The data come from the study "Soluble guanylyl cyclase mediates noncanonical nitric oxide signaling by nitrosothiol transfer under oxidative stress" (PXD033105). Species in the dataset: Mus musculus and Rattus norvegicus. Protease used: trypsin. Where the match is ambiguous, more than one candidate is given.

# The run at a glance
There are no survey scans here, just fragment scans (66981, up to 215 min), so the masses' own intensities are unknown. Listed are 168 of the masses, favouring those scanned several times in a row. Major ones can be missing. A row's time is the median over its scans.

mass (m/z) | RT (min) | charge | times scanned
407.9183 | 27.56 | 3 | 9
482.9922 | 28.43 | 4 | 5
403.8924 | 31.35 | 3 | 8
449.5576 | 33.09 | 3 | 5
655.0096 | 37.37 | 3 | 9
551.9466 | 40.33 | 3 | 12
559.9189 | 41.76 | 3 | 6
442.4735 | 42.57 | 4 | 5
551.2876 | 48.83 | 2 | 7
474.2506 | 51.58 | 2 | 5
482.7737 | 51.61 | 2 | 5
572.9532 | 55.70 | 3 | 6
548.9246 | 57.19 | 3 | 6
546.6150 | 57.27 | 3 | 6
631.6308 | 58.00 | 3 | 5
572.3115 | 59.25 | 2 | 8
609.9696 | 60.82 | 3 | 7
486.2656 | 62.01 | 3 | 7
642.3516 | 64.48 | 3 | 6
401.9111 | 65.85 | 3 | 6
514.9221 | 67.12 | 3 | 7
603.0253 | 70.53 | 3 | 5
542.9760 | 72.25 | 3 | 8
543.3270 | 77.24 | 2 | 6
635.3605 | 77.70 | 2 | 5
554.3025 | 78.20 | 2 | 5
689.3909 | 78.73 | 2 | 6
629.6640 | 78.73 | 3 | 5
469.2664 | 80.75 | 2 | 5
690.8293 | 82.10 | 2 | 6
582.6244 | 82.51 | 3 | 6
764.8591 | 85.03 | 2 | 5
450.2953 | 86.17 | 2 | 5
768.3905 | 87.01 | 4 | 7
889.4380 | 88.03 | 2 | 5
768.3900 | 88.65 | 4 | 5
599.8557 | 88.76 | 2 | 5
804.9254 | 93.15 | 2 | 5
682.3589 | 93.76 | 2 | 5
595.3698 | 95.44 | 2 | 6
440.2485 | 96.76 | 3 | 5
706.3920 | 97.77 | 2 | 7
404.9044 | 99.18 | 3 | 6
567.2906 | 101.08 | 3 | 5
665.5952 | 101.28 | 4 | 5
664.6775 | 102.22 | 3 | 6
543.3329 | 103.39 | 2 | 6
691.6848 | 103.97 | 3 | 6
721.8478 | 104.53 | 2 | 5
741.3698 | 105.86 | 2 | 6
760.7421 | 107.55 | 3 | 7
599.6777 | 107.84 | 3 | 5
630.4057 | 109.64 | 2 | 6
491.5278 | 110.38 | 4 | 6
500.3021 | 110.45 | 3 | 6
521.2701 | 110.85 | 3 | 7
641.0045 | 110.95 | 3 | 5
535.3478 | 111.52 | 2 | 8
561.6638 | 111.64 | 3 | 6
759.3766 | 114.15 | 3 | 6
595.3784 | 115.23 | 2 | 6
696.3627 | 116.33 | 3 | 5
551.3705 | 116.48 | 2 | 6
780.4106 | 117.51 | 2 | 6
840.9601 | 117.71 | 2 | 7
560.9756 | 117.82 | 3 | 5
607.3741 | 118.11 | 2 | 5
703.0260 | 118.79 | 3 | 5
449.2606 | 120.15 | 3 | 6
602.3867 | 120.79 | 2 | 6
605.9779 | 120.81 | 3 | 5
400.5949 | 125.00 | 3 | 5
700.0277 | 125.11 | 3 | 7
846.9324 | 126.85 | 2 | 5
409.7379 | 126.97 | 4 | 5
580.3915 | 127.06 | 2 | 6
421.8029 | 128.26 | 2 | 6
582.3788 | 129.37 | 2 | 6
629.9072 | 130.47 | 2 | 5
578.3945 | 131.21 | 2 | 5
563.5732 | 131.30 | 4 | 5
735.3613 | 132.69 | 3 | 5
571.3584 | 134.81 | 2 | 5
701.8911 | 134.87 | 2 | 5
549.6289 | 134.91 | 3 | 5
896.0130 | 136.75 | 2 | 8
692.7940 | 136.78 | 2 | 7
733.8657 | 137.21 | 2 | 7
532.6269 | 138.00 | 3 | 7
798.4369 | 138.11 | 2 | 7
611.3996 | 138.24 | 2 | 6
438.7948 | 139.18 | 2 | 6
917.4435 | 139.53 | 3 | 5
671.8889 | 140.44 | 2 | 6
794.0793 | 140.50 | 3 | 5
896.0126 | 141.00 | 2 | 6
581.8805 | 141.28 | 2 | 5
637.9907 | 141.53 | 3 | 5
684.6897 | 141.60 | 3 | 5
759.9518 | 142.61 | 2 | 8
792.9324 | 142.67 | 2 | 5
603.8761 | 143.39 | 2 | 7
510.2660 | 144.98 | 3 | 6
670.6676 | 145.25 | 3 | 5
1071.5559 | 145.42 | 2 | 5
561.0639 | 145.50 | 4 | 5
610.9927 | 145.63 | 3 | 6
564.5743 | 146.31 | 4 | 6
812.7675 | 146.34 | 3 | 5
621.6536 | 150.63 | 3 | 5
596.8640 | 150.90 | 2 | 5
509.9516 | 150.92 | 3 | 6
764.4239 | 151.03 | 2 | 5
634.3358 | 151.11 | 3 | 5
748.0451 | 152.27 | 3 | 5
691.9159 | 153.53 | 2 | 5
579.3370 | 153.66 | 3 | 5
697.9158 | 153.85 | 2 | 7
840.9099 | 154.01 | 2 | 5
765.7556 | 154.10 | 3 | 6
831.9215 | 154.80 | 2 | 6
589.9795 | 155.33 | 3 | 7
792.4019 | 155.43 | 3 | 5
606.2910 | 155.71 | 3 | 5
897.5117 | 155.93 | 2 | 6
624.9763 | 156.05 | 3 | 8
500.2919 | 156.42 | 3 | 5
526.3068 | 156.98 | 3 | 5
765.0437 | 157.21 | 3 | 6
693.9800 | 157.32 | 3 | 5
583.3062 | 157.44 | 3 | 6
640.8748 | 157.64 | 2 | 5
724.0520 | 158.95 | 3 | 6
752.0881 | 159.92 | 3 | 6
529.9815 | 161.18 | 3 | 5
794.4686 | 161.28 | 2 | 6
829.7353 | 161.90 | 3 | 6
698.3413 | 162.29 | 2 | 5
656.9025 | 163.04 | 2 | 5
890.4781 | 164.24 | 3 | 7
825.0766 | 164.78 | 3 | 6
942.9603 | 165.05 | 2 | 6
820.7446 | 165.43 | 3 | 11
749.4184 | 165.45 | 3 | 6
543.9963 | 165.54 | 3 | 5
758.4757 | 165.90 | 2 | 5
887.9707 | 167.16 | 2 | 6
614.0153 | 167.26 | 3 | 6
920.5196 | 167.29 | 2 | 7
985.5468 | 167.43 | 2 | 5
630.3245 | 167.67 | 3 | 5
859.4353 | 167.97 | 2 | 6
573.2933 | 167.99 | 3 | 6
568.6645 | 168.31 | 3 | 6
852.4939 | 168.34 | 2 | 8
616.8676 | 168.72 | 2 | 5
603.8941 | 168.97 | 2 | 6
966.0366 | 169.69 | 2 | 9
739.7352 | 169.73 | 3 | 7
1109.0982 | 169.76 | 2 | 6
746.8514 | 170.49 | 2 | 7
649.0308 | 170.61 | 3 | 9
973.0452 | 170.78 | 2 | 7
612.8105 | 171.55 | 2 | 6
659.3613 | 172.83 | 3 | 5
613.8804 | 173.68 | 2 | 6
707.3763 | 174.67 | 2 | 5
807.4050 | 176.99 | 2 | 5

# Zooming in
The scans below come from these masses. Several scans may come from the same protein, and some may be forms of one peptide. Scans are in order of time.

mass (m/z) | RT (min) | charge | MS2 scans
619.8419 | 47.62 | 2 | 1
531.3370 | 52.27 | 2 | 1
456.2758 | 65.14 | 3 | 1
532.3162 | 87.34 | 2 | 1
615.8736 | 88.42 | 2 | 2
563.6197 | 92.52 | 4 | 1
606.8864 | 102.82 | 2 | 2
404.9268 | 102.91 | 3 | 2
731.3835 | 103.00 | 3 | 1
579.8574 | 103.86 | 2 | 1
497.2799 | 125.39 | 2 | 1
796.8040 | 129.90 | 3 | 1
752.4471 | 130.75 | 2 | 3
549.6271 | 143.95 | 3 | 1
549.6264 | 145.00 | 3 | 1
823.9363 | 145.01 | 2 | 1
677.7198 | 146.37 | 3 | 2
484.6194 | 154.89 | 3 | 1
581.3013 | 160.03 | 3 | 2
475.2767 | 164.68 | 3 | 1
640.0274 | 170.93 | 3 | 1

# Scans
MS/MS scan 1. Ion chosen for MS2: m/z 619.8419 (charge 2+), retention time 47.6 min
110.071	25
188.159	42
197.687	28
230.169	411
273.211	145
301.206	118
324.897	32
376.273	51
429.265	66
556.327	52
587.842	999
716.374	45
Fragment assignments: y1 +K(+229.16) 376.27, b1 +(+229.16)-A 301.21, b2 +Q 429.27, b5 +SAE 716.37, a1 273.21, precursor-CH4SO(2+) 587.84, tag ion 230.17
Potential peptides:
* (+229.16)-AQSAEM(+15.99)K(+229.16) (prob. 0.99)
Protein: Nonsense-mediated mRNA decay factor SMG9 (Smg9, Q5PQS6, Rattus norvegicus)

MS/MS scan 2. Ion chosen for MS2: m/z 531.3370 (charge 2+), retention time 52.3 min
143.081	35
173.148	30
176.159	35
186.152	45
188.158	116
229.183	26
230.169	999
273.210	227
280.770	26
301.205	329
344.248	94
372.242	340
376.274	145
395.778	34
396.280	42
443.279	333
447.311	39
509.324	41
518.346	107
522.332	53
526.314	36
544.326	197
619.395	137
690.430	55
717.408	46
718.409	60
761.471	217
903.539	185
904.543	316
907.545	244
Fragment assignments: y1 +K(+229.16) 376.27, y2 +A 447.31, y3 +A 518.35, y4 +T 619.40, y5 +A 690.43, y6 +A 761.47, b1 +(+229.16)-A 301.21, b2 +A 372.24, b3 +A 443.28, b4 +T 544.33, b4-H2O 526.31, a1 273.21, a2 344.25, precursor-H2O(2+) 522.33, internal-AA 143.08, tag ion 230.17
Potential peptides:
* (+229.16)-AAATAAK(+229.16) (prob. 0.99)
Protein: Nucleolar and coiled-body phosphoprotein 1 (Nolc1, P41777, Rattus norvegicus)

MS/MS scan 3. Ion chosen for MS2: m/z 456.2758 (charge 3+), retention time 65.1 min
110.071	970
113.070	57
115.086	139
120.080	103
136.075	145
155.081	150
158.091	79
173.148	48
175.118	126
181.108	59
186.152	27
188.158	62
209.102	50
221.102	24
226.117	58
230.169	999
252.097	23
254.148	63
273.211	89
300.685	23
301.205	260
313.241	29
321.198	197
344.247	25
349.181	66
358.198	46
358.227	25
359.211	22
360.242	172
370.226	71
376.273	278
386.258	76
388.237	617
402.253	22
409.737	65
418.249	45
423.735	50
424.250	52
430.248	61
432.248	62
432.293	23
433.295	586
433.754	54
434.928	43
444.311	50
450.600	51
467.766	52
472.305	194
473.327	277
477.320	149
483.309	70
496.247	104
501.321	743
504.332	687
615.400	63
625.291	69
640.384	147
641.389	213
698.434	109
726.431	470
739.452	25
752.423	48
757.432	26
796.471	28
Fragment assignments: y1 +K(+229.16) 376.27, y2 +G 433.30, y3 +A 504.33, y4 +H 641.39, y4(2+) 321.20, y6(2+) +PQ 433.75, b1 +(+229.16)-A 301.21, b2 +S 388.24, b3 +L 501.32, b5 +PQ 726.43, b6(2+) +H 432.25, b7(2+) +A 467.77, y5-NH3 752.42, b2-H2O 370.23, b3-H2O 483.31, b6-NH3(2+) 423.74, a1 273.21, a2 360.24, a3 473.33, a5 698.43, precursor-NH3(3+) 450.60, internal-HA-CO 181.11, internal-HA 209.10, internal-PQ 226.12, H immonium 110.07, tag ion 230.17
Potential peptides:
* (+229.16)-ASLPQHAGK(+229.16) (prob. 0.99)
Protein: Nucleolar and coiled-body phosphoprotein 1 (Nolc1, P41777, Rattus norvegicus)

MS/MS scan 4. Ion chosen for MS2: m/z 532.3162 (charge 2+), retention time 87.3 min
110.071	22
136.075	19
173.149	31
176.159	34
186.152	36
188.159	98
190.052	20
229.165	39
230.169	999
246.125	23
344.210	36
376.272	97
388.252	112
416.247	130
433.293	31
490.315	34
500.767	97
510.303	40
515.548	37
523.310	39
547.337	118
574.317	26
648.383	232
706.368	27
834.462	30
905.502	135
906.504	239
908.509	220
Fragment assignments: y1 +K(+229.16) 376.27, y2 +G 433.29, y3 +G 490.32, y4 +G 547.34, b4 574.32, precursor-H2O(2+) 523.31, tag ion 230.17
Potential peptides:
* (+229.16)-MVGGGGK(+229.16) (prob. 0.70)
* (+229.16)-ASAGGGGK(+229.16) via the M+1 peak (prob. 0.10)
Different peptides fit this precursor.
Protein: Histone PARylation factor 1 (Hpf1, Q8CFE2, Mus musculus), if the peptide is right

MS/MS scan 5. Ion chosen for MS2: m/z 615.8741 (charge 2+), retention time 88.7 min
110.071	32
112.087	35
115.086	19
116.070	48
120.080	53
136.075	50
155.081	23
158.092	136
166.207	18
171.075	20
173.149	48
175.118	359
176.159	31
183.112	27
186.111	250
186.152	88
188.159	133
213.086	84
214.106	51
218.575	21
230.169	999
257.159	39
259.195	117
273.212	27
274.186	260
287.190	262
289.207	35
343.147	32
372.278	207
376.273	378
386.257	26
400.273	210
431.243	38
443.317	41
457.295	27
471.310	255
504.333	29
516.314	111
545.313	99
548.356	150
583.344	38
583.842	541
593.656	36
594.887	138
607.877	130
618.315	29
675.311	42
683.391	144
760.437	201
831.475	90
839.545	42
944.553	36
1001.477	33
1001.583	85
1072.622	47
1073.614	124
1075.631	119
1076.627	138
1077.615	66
Fragment assignments: y1 +K(+229.16) 376.27, y3 +TA 548.36, y5 +PD 760.44, y6 +A 831.48, y7 +L 944.55, b1 +(+229.16)-G 287.19, b2 +L 400.27, b3 +A 471.31, b5 +PD 683.39, a1 259.20, a2 372.28, a3 443.32, tag ion 230.17
Potential peptides:
* (+229.16)-GLAPDTAK(+229.16) (prob. 0.95)
Protein: SAM and SH3 domain-containing protein 1 (Sash1, P59808, Mus musculus)

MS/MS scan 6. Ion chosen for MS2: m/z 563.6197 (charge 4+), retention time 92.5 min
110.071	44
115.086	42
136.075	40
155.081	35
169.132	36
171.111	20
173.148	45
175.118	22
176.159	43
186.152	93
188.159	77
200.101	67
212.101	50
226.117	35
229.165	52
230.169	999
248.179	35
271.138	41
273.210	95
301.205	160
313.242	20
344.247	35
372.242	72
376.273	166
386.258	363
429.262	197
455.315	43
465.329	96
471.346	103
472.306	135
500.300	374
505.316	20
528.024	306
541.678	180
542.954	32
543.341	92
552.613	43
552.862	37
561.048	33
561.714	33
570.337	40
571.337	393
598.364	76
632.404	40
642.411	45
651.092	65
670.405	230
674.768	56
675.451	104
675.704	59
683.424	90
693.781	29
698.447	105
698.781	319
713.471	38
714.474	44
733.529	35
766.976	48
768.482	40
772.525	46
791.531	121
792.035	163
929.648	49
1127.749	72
Fragment assignments: y1 +K(+229.16) 376.27, y2 +K(+229.16) 733.53, y4 +PV 929.65, y4(2+) 465.33, y6 +PT 1127.75, y8(2+) +PK(+229.16) 791.53, y8(3+) 528.02, y9(3+) +V 561.05, y13(3+) 651.09, b1 +(+229.16)-A 301.21, b2 +A 372.24, b3 +G 429.26, b4 +A 500.30, b5 +A 571.34, b6 +V 670.41, a1 273.21, a2 344.25, a4 472.31, a5 543.34, a6 642.41, internal-AGA 200.10, internal-AGAA 271.14, tag ion 230.17, y8(2+)+i 792.04
Potential peptides:
* (+229.16)-AAGAAVPK(+229.16)PTPVK(+229.16)K(+229.16) (prob. 0.99)
Protein: Nucleolar and coiled-body phosphoprotein 1 (Nolc1, P41777, Rattus norvegicus)

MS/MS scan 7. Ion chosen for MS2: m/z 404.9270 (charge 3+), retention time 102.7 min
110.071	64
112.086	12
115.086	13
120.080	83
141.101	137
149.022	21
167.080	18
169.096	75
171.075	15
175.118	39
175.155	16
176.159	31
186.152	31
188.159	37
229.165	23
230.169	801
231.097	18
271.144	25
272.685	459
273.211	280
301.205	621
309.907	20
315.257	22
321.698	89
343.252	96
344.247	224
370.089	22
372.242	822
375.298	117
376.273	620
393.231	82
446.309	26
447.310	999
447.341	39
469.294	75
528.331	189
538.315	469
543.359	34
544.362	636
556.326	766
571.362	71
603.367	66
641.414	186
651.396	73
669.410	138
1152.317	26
Fragment assignments: y1 +K(+229.16) 376.27, y2 +A 447.31, y3 +P 544.36, y3(2+) 272.69, b1 +(+229.16)-A 301.21, b2 +A 372.24, b3 +P 469.29, b4 +S 556.33, b5 +L 669.41, b4-H2O 538.32, b5-H2O 651.40, a1 273.21, a2 344.25, a4 528.33, a5 641.41, internal-AP-CO 141.10, internal-AP 169.10, tag ion 230.17
Potential peptides:
* (+229.16)-AAPSLPAK(+229.16) (prob. 0.99)
Protein: Nucleolar and coiled-body phosphoprotein 1 (Nolc1, P41777, Rattus norvegicus)

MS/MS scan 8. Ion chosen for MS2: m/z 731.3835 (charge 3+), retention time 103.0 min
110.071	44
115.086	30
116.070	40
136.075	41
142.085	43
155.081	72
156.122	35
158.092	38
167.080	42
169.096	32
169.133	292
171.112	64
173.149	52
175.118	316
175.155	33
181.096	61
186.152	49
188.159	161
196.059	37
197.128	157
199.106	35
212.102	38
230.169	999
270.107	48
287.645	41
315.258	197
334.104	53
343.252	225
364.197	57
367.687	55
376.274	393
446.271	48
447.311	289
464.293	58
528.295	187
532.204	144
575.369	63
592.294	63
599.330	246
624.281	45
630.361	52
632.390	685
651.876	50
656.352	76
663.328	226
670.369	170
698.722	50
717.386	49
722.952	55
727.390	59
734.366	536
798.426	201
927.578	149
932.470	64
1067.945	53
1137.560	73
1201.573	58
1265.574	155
Fragment assignments: y1 +K(+229.16) 376.27, y2 +A 447.31, y3 +Q 575.37, y4 +G 632.39, y7 +PVV 927.58, y7(2+) 464.29, b4 592.29, b5 +A 663.33, b6 +A 734.37, b8 +PT 932.47, b11 +AM(+15.99)D 1265.57, b4-CH4SO 528.30, b5-CH4SO 599.33, b6-CH4SO 670.37, b11-CH4SO 1201.57, internal-AM(+15.99)D 334.10, internal-PTAM(+15.99)D 532.20, tag ion 230.17
Potential peptides:
* (+229.16)-GM(+15.99)GTAAPTAM(+15.99)DPVVGQAK(+229.16) (prob. 0.99)
Protein: Nonsense-mediated mRNA decay factor SMG9 (Smg9, Q5PQS6, Rattus norvegicus)

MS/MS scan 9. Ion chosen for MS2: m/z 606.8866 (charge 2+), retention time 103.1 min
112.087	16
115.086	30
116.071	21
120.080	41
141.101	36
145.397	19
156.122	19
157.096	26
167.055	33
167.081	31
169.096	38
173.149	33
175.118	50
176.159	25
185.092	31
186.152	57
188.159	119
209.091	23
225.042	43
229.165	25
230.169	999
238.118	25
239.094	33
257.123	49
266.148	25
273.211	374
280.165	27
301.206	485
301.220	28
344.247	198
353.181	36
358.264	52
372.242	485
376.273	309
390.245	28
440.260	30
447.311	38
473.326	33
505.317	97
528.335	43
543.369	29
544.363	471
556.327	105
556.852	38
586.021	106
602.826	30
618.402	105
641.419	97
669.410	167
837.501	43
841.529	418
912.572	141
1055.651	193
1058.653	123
Same neutral mass as scan 7, at another charge and at about the same time. Shared peaks include that scan's b1, b2, b4, b5, y1, y2 and y3.
Fragment assignments: y1 +K(+229.16) 376.27, y2 +A 447.31, y3 +P 544.36, y6 +PSL 841.53, y7 +A 912.57, b1 +(+229.16)-A 301.21, b2 +A 372.24, b4 +PS 556.33, b5 +L 669.41, b7 +PA 837.50, y1-H2O 358.26, a1 273.21, a2 344.25, a4 528.34, a5 641.42, internal-AP-CO 141.10, internal-PS-CO 157.10, internal-PS-H2O 167.08, internal-AP 169.10, internal-PS 185.09, tag ion 230.17
Potential peptides:
* (+229.16)-AAPSLPAK(+229.16) (prob. 0.95)
Protein: Nucleolar and coiled-body phosphoprotein 1 (Nolc1, P41777, Rattus norvegicus)

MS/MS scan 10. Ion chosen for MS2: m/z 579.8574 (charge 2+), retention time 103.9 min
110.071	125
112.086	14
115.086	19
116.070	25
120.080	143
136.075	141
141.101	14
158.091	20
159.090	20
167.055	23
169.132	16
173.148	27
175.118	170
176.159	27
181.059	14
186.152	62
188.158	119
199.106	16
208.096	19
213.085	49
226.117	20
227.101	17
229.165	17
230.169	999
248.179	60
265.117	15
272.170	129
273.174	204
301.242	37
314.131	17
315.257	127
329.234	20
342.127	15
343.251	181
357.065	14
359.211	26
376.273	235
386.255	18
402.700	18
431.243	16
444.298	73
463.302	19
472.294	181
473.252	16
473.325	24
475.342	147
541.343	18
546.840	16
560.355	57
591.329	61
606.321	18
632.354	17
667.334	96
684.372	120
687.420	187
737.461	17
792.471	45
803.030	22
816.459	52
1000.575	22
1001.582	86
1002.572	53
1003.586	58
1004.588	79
Fragment assignments: no ion series assigned
Potential peptides: no peptide assigned

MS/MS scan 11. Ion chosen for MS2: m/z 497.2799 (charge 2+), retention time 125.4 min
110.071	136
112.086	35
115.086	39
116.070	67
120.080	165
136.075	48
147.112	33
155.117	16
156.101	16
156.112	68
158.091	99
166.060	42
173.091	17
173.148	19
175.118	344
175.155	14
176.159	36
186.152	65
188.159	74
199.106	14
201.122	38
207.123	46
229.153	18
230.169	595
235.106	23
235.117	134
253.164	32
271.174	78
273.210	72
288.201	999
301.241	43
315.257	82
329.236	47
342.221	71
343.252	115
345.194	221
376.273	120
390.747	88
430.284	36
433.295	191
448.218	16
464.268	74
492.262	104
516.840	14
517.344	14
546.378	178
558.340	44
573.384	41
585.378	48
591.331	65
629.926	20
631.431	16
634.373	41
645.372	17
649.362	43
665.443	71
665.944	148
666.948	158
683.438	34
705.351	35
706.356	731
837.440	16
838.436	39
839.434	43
Fragment assignments: no ion series assigned
Potential peptides: no confident match

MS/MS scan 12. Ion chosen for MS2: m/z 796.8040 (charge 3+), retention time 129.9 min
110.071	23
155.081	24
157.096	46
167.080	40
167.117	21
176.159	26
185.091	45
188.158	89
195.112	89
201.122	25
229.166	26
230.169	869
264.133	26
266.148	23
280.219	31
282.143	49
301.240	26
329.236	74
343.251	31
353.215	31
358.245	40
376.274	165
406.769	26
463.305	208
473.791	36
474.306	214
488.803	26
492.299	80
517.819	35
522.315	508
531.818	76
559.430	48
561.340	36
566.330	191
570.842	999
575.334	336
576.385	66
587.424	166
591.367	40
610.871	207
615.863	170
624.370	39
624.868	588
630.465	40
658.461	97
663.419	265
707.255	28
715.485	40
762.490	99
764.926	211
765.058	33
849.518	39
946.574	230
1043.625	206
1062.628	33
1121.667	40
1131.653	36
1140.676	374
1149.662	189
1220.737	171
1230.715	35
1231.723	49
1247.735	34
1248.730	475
Fragment assignments: y1 +K(+229.16) 376.27, y2 +S 463.31, y3 +L 576.39, y4 +S 663.42, y5 +V 762.49, y6 +S 849.52, y7 +P 946.57, y7(2+) 473.79, y8 +P 1043.63, y8(2+) 522.32, y9 +P 1140.68, y9(2+) 570.84, b1 +(+229.16)-K(+229.16) 587.42, b2 +A 658.46, b3 +G 715.49, b3(2+) 358.25, b4(2+) +P 406.77, b6 +YS 1062.63, b6(2+) 531.82, b7 +S 1149.66, b7(2+) 575.33, b8 +V 1248.73, b8(2+) 624.87, b7-H2O 1131.65, b7-H2O(2+) 566.33, b8-H2O 1230.72, b8-H2O(2+) 615.86, a1 559.43, a2 630.47, a7 1121.67, a8 1220.74, internal-GP 155.08, internal-PS-CO 157.10, internal-PS-H2O 167.08, internal-PP-CO 167.12, internal-PS 185.09, internal-PP 195.11, internal-SL 201.12, internal-PPS-H2O 264.13, internal-PPS 282.14, tag ion 230.17, b8-H2O+i 1231.72
Potential peptides:
* (+229.16)-K(+229.16)AGPYSSVPPPSVSLSK(+229.16) (prob. 0.99)
Protein: Nucleolar and coiled-body phosphoprotein 1 (Nolc1, P41777, Rattus norvegicus)

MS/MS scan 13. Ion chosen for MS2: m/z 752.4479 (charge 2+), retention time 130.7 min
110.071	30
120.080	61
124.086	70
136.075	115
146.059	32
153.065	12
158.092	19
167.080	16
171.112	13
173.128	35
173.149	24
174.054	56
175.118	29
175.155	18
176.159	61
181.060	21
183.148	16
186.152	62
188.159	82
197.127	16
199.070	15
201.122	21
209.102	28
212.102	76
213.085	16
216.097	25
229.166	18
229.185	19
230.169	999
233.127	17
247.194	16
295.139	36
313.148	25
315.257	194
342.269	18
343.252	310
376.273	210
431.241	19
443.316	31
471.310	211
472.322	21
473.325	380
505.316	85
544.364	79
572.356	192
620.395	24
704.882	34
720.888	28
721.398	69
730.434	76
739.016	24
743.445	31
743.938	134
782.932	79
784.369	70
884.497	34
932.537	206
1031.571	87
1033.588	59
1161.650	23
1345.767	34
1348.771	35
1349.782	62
Fragment assignments: y1 +K(+229.16) 376.27, y2 +P 473.33, y3 +F 620.40, y6 +PNT 932.54, y7 +T 1033.59, y8 +Q 1161.65, b1 +(+229.16)-L 343.25, b2 +Q 471.31, b3 +T 572.36, b6 +PNT 884.50, b7 +F 1031.57, a1 315.26, a2 443.32, a3 544.36, precursor-H2O(2+) 743.45, precursor-NH3(2+) 743.94, internal-PN 212.10, internal-NT 216.10, internal-TPN-H2O 295.14, internal-TPN 313.15, F immonium 120.08, tag ion 230.17
Potential peptides:
* (+229.16)-LQTPNTFPK(+229.16) (prob. 0.99)
Protein: Nucleolar and coiled-body phosphoprotein 1 (Nolc1, P41777, Rattus norvegicus)

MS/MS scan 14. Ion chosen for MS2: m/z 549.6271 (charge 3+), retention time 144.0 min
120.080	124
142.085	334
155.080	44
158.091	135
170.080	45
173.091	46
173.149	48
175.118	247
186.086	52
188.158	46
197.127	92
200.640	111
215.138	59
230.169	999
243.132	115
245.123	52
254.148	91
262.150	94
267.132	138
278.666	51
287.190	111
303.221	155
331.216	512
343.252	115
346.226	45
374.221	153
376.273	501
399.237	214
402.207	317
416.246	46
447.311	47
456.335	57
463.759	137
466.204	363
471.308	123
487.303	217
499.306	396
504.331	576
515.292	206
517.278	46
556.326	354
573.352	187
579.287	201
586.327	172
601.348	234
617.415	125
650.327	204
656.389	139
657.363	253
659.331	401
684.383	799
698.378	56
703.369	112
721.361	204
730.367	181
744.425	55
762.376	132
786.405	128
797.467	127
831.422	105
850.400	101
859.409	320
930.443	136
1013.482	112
Fragment assignments: y1 +R 175.12, y2 +S 262.15, y4 +GM(+15.99) 466.20, y5 +L 579.29, y6 +A 650.33, y7 +A 721.36, y8 +E 850.40, b1 +(+229.16)-T 331.22, b3 +PA 499.31, b4 +G 556.33, b5 +Q 684.38, b6 +L 797.47, y1-NH3 158.09, y2-NH3 245.12, y4-CH4SO 402.21, y5-CH4SO 515.29, y6-CH4SO 586.33, y7-CH4SO 657.36, y8-CH4SO 786.41, a1 303.22, a3 471.31, a5 656.39, tag ion 230.17
Potential peptides:
* (+229.16)-TPAGQLEAALGM(+15.99)SR (prob. 0.99)
Protein: Exopolyphosphatase PRUNE1 (Prune1, Q6AYG3, Rattus norvegicus)

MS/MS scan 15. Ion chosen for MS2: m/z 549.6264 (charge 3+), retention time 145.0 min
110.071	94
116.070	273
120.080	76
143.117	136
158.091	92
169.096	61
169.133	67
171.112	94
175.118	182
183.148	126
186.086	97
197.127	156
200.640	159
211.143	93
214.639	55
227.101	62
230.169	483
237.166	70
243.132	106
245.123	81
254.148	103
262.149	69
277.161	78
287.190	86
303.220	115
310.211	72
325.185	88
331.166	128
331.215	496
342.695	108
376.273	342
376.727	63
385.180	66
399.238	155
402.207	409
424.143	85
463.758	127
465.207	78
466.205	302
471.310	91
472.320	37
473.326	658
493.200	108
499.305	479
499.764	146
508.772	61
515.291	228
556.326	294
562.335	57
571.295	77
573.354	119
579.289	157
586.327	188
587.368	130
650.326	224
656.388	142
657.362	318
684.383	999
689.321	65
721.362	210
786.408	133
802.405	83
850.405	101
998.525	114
Same precursor as scan 14. Shared peaks include scan 14's b5, y1, y2, y4, y5, y6, y7 and y8.
Fragment assignments: y1 +R 175.12, y2 +S 262.15, y4 +GM(+15.99) 466.21, y5 +L 579.29, y6 +A 650.33, y7 +A 721.36, y8 +E 850.41, b1 +(+229.16)-T 331.22, b3 +PA 499.31, b4 +G 556.33, b5 +Q 684.38, y1-NH3 158.09, y2-NH3 245.12, y4-CH4SO 402.21, y5-CH4SO 515.29, y6-CH4SO 586.33, y7-CH4SO 657.36, y8-CH4SO 786.41, a1 303.22, a3 471.31, a5 656.39, tag ion 230.17
Potential peptides:
* (+229.16)-TPAGQLEAALGM(+15.99)SR (prob. 0.99)
Protein: Exopolyphosphatase PRUNE1 (Prune1, Q6AYG3, Rattus norvegicus)

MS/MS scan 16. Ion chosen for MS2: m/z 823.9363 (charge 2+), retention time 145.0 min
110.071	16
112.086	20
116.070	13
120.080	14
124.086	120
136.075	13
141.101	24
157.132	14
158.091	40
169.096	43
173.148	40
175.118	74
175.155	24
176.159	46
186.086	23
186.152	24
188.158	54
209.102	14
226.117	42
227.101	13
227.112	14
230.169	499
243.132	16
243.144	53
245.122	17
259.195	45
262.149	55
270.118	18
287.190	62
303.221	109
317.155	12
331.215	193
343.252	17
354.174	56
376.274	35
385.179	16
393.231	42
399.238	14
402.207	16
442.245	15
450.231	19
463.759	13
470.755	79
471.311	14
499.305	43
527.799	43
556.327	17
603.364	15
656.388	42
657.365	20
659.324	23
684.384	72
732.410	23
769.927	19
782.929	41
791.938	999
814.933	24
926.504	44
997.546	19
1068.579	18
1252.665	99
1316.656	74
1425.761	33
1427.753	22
The same neutral mass as scan 15, at another charge and at about the same time. Recurring here: scan 15's b1, b3, b4, b5, y1 and y2.
Fragment assignments: y1 +R 175.12, y2 +S 262.15, y13 1316.66, b1 +(+229.16)-T 331.22, b3 +PA 499.31, b4 +G 556.33, b5 +Q 684.38, b7 +LE 926.50, b8 +A 997.55, b9 +A 1068.58, y1-NH3 158.09, y2-NH3 245.12, y4-CH4SO 402.21, y7-CH4SO 657.37, a1 303.22, a3 471.31, a5 656.39, precursor-CH4SO(2+) 791.94, precursor-H2O(2+) 814.93, internal-PAG 226.12, internal-PAGQ 354.17, R-NH3 immonium 112.09, tag ion 230.17
Potential peptides:
* (+229.16)-TPAGQLEAALGM(+15.99)SR (prob. 0.99)
Protein: Exopolyphosphatase PRUNE1 (Prune1, Q6AYG3, Rattus norvegicus)

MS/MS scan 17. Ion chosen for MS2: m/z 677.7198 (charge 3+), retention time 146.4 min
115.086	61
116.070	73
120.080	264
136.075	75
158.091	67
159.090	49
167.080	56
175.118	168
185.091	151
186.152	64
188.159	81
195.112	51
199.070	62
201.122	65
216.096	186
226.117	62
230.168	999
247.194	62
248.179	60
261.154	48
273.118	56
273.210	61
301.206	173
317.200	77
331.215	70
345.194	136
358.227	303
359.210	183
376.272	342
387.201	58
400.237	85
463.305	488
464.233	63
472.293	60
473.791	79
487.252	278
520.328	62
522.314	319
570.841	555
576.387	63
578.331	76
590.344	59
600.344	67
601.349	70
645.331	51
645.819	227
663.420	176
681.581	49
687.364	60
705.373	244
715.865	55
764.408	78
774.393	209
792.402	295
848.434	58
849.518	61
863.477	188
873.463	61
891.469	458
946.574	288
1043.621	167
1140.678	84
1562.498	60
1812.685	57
Compared with scan 12, this peptide measures about 357.25 Da lighter. Shared peaks include that scan's y4, y6, y7, y7(2+), y8, y8(2+), y9 and y9(2+). Shifted by that mass: that scan's b2 to 301.21 (b1 here), b3 to 358.23 (b2 here), b6 to 705.37 (b5 here), b7 to 792.40 (b6 here), b8 to 891.47 (b7 here).
Fragment assignments: y1 +K(+229.16) 376.27, y2 +S 463.31, y3 +L 576.39, y4 +S 663.42, y6 +SV 849.52, y7 +P 946.57, y7(2+) 473.79, y8 +P 1043.62, y8(2+) 522.31, y9 +P 1140.68, y9(2+) 570.84, b1 +(+229.16)-A 301.21, b2 +G 358.23, b5 +PYS 705.37, b6 +S 792.40, b7 +V 891.47, b5-H2O 687.36, b6-H2O 774.39, b7-H2O 873.46, a1 273.21, a6 764.41, a7 863.48, internal-PS-H2O 167.08, internal-PS 185.09, internal-PP 195.11, internal-SL 201.12, Y immonium 136.08, tag ion 230.17
Potential peptides:
* (+229.16)-AGPYSSVPPPSVSLSK(+229.16) (prob. 0.99)
Protein: Nucleolar and coiled-body phosphoprotein 1 (Nolc1, P41777, Rattus norvegicus)

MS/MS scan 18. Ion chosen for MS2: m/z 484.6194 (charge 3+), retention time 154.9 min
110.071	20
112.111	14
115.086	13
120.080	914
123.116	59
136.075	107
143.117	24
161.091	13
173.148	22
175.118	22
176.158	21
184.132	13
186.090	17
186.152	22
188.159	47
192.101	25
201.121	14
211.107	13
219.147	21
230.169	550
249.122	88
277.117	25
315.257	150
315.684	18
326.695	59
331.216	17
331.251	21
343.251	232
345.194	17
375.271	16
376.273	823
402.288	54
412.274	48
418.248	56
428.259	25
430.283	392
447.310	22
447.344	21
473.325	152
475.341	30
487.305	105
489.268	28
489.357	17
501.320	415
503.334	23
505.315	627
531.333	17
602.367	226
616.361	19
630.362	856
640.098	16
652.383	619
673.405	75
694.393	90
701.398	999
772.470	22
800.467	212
Fragment assignments: y1 +K(+229.16) 376.27, y2 +E 505.32, y3 +F 652.38, y3(2+) 326.70, b1 +(+229.16)-L 343.25, b2 +S 430.28, b3 +A 501.32, b4 +E 630.36, b5 +A 701.40, b6 +V 800.47, y2-H2O 487.31, b2-H2O 412.27, a1 315.26, a2 402.29, a3 473.33, a4 602.37, a5 673.41, a6 772.47, internal-FE-CO 249.12, internal-FE 277.12, F immonium 120.08, tag ion 230.17
Potential peptides:
* (+229.16)-LSAEAVFEK(+229.16) (prob. 0.99)
Protein: Exopolyphosphatase PRUNE1 (Prune1, Q6AYG3, Rattus norvegicus)

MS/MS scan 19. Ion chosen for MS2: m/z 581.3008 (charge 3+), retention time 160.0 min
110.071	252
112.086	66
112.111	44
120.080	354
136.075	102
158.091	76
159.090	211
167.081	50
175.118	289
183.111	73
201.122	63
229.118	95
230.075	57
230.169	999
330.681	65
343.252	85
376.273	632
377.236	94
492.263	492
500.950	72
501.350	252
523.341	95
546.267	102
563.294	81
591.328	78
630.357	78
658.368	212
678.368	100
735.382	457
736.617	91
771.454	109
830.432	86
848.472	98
Fragment assignments: y1 +R 175.12, y4 +QM(+15.99)L 563.29, b1 +(+229.16)-F 377.24, b2 +D 492.26, b3 +V 591.33, b4 +S 678.37, b5 +G 735.38, b6 +L 848.47, y1-NH3 158.09, y4-NH3 546.27, y7-CH4SO 830.43, R-NH3 immonium 112.09, F immonium 120.08, tag ion 230.17
Potential peptides:
* (+229.16)-FDVSGLTTEQM(+15.99)LR (prob. 0.99)
Protein: Exopolyphosphatase PRUNE1 (Prune1, Q6AYG3, Rattus norvegicus)

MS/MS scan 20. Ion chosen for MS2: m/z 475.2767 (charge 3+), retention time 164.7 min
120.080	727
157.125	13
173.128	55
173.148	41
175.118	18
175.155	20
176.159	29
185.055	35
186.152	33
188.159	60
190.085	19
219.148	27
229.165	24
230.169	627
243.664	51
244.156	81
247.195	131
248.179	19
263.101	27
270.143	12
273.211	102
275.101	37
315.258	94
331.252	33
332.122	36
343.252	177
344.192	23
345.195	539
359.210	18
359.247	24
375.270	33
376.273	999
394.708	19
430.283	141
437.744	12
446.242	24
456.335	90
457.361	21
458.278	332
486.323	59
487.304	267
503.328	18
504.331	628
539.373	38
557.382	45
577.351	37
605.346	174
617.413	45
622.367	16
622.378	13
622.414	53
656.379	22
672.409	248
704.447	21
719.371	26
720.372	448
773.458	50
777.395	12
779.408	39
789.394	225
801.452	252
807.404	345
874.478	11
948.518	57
Fragment assignments: y1 +K(+229.16) 376.27, y2 +Q 504.33, y3 +L 617.41, y4 +S 704.45, b1 +(+229.16)-D 345.20, b2 +I 458.28, b3 +F 605.35, b4 +D 720.37, b5 +S 807.40, y1-NH3 359.25, y2-H2O 486.32, y2-NH3 487.30, y2-NH3(2+) 244.16, b5-H2O 789.39, a2 430.28, a3 577.35, a5 779.41, internal-FD 263.10, F immonium 120.08, tag ion 230.17
Potential peptides:
* (+229.16)-DIFDSLQK(+229.16) (prob. 0.99)
Protein: Exopolyphosphatase PRUNE1 (Prune1, Q6AYG3, Rattus norvegicus)

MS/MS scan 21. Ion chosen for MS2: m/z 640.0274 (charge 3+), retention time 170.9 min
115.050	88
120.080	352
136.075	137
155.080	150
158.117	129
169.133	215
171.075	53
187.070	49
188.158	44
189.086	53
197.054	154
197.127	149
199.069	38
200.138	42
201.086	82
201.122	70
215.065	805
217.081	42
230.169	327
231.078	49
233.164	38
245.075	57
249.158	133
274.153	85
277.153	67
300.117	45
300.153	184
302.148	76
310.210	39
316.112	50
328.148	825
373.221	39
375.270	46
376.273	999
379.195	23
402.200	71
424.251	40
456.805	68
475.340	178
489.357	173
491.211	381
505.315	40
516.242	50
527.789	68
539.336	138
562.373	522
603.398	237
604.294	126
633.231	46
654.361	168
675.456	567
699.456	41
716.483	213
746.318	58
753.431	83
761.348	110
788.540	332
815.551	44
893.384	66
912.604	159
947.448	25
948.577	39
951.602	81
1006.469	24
Fragment assignments: y1 +K(+229.16) 376.27, y2 +I 489.36, y3 +N 603.40, y4 +L 716.48, y5 +V 815.55, y6 +P 912.60, y6(2+) 456.81, b2 +TS 189.09, b6 633.23, b7 +I 746.32, b8 +F 893.38, b9 +I 1006.47, y4-NH3 699.46, b2-H2O 171.08, b3-H2O 300.12, internal-IPV 310.21, internal-AED 316.11, internal-PVLN 424.25, F immonium 120.08, tag ion 230.17
Potential peptides:
* TSEAEDIFIPVLNIK(+229.16) (prob. 0.99)
Protein: Exopolyphosphatase PRUNE1 (Prune1, Q6AYG3, Rattus norvegicus)

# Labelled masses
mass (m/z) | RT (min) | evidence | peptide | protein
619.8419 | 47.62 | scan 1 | (+229.16)-AQSAEM(+15.99)K(+229.16) | Smg9
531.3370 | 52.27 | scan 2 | (+229.16)-AAATAAK(+229.16) | Nolc1
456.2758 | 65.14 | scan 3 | (+229.16)-ASLPQHAGK(+229.16) | Nolc1
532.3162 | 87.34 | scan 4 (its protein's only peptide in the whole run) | (+229.16)-MVGGGGK(+229.16) (uncertain) | Hpf1, if the peptide is right (rests on one peptide)
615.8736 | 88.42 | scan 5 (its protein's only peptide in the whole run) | (+229.16)-GLAPDTAK(+229.16) | Sash1 (rests on one peptide)
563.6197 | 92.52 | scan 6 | (+229.16)-AAGAAVPK(+229.16)PTPVK(+229.16)K(+229.16) | Nolc1
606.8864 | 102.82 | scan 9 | (+229.16)-AAPSLPAK(+229.16) | Nolc1
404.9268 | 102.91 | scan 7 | (+229.16)-AAPSLPAK(+229.16) | Nolc1
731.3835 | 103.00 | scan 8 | (+229.16)-GM(+15.99)GTAAPTAM(+15.99)DPVVGQAK(+229.16) | Smg9
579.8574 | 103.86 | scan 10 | not assigned | -
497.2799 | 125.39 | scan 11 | not assigned | -
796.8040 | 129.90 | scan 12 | (+229.16)-K(+229.16)AGPYSSVPPPSVSLSK(+229.16) | Nolc1
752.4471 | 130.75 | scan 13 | (+229.16)-LQTPNTFPK(+229.16) | Nolc1
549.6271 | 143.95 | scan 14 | (+229.16)-TPAGQLEAALGM(+15.99)SR | Prune1
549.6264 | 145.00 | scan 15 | (+229.16)-TPAGQLEAALGM(+15.99)SR | Prune1
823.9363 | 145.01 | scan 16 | (+229.16)-TPAGQLEAALGM(+15.99)SR | Prune1
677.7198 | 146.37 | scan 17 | (+229.16)-AGPYSSVPPPSVSLSK(+229.16) | Nolc1
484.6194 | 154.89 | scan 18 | (+229.16)-LSAEAVFEK(+229.16) | Prune1
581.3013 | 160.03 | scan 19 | (+229.16)-FDVSGLTTEQM(+15.99)LR | Prune1
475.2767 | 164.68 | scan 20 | (+229.16)-DIFDSLQK(+229.16) | Prune1
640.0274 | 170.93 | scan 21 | TSEAEDIFIPVLNIK(+229.16) | Prune1

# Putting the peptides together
- Scans 1 and 8: 2 peptides of Nonsense-mediated mRNA decay factor SMG9 (Smg9, Q5PQS6, Rattus norvegicus). These scans cover residues 153-170 and 240-246 of its 520 residues.
- Scans 2, 3, 6, 7, 9, 12, 13 and 17: 7 peptides of Nucleolar and coiled-body phosphoprotein 1 (Nolc1, P41777, Rattus norvegicus). These scans cover residues 112-120, 190-196, 295-311, 462-469, 503-516 and 610-618 of its 704 residues.
- Scans 14, 15, 16, 18, 19, 20 and 21: 5 peptides of Exopolyphosphatase PRUNE1 (Prune1, Q6AYG3, Rattus norvegicus). These scans cover residues 45-59, 213-220, 223-235, 368-381 and 429-437 of its 454 residues.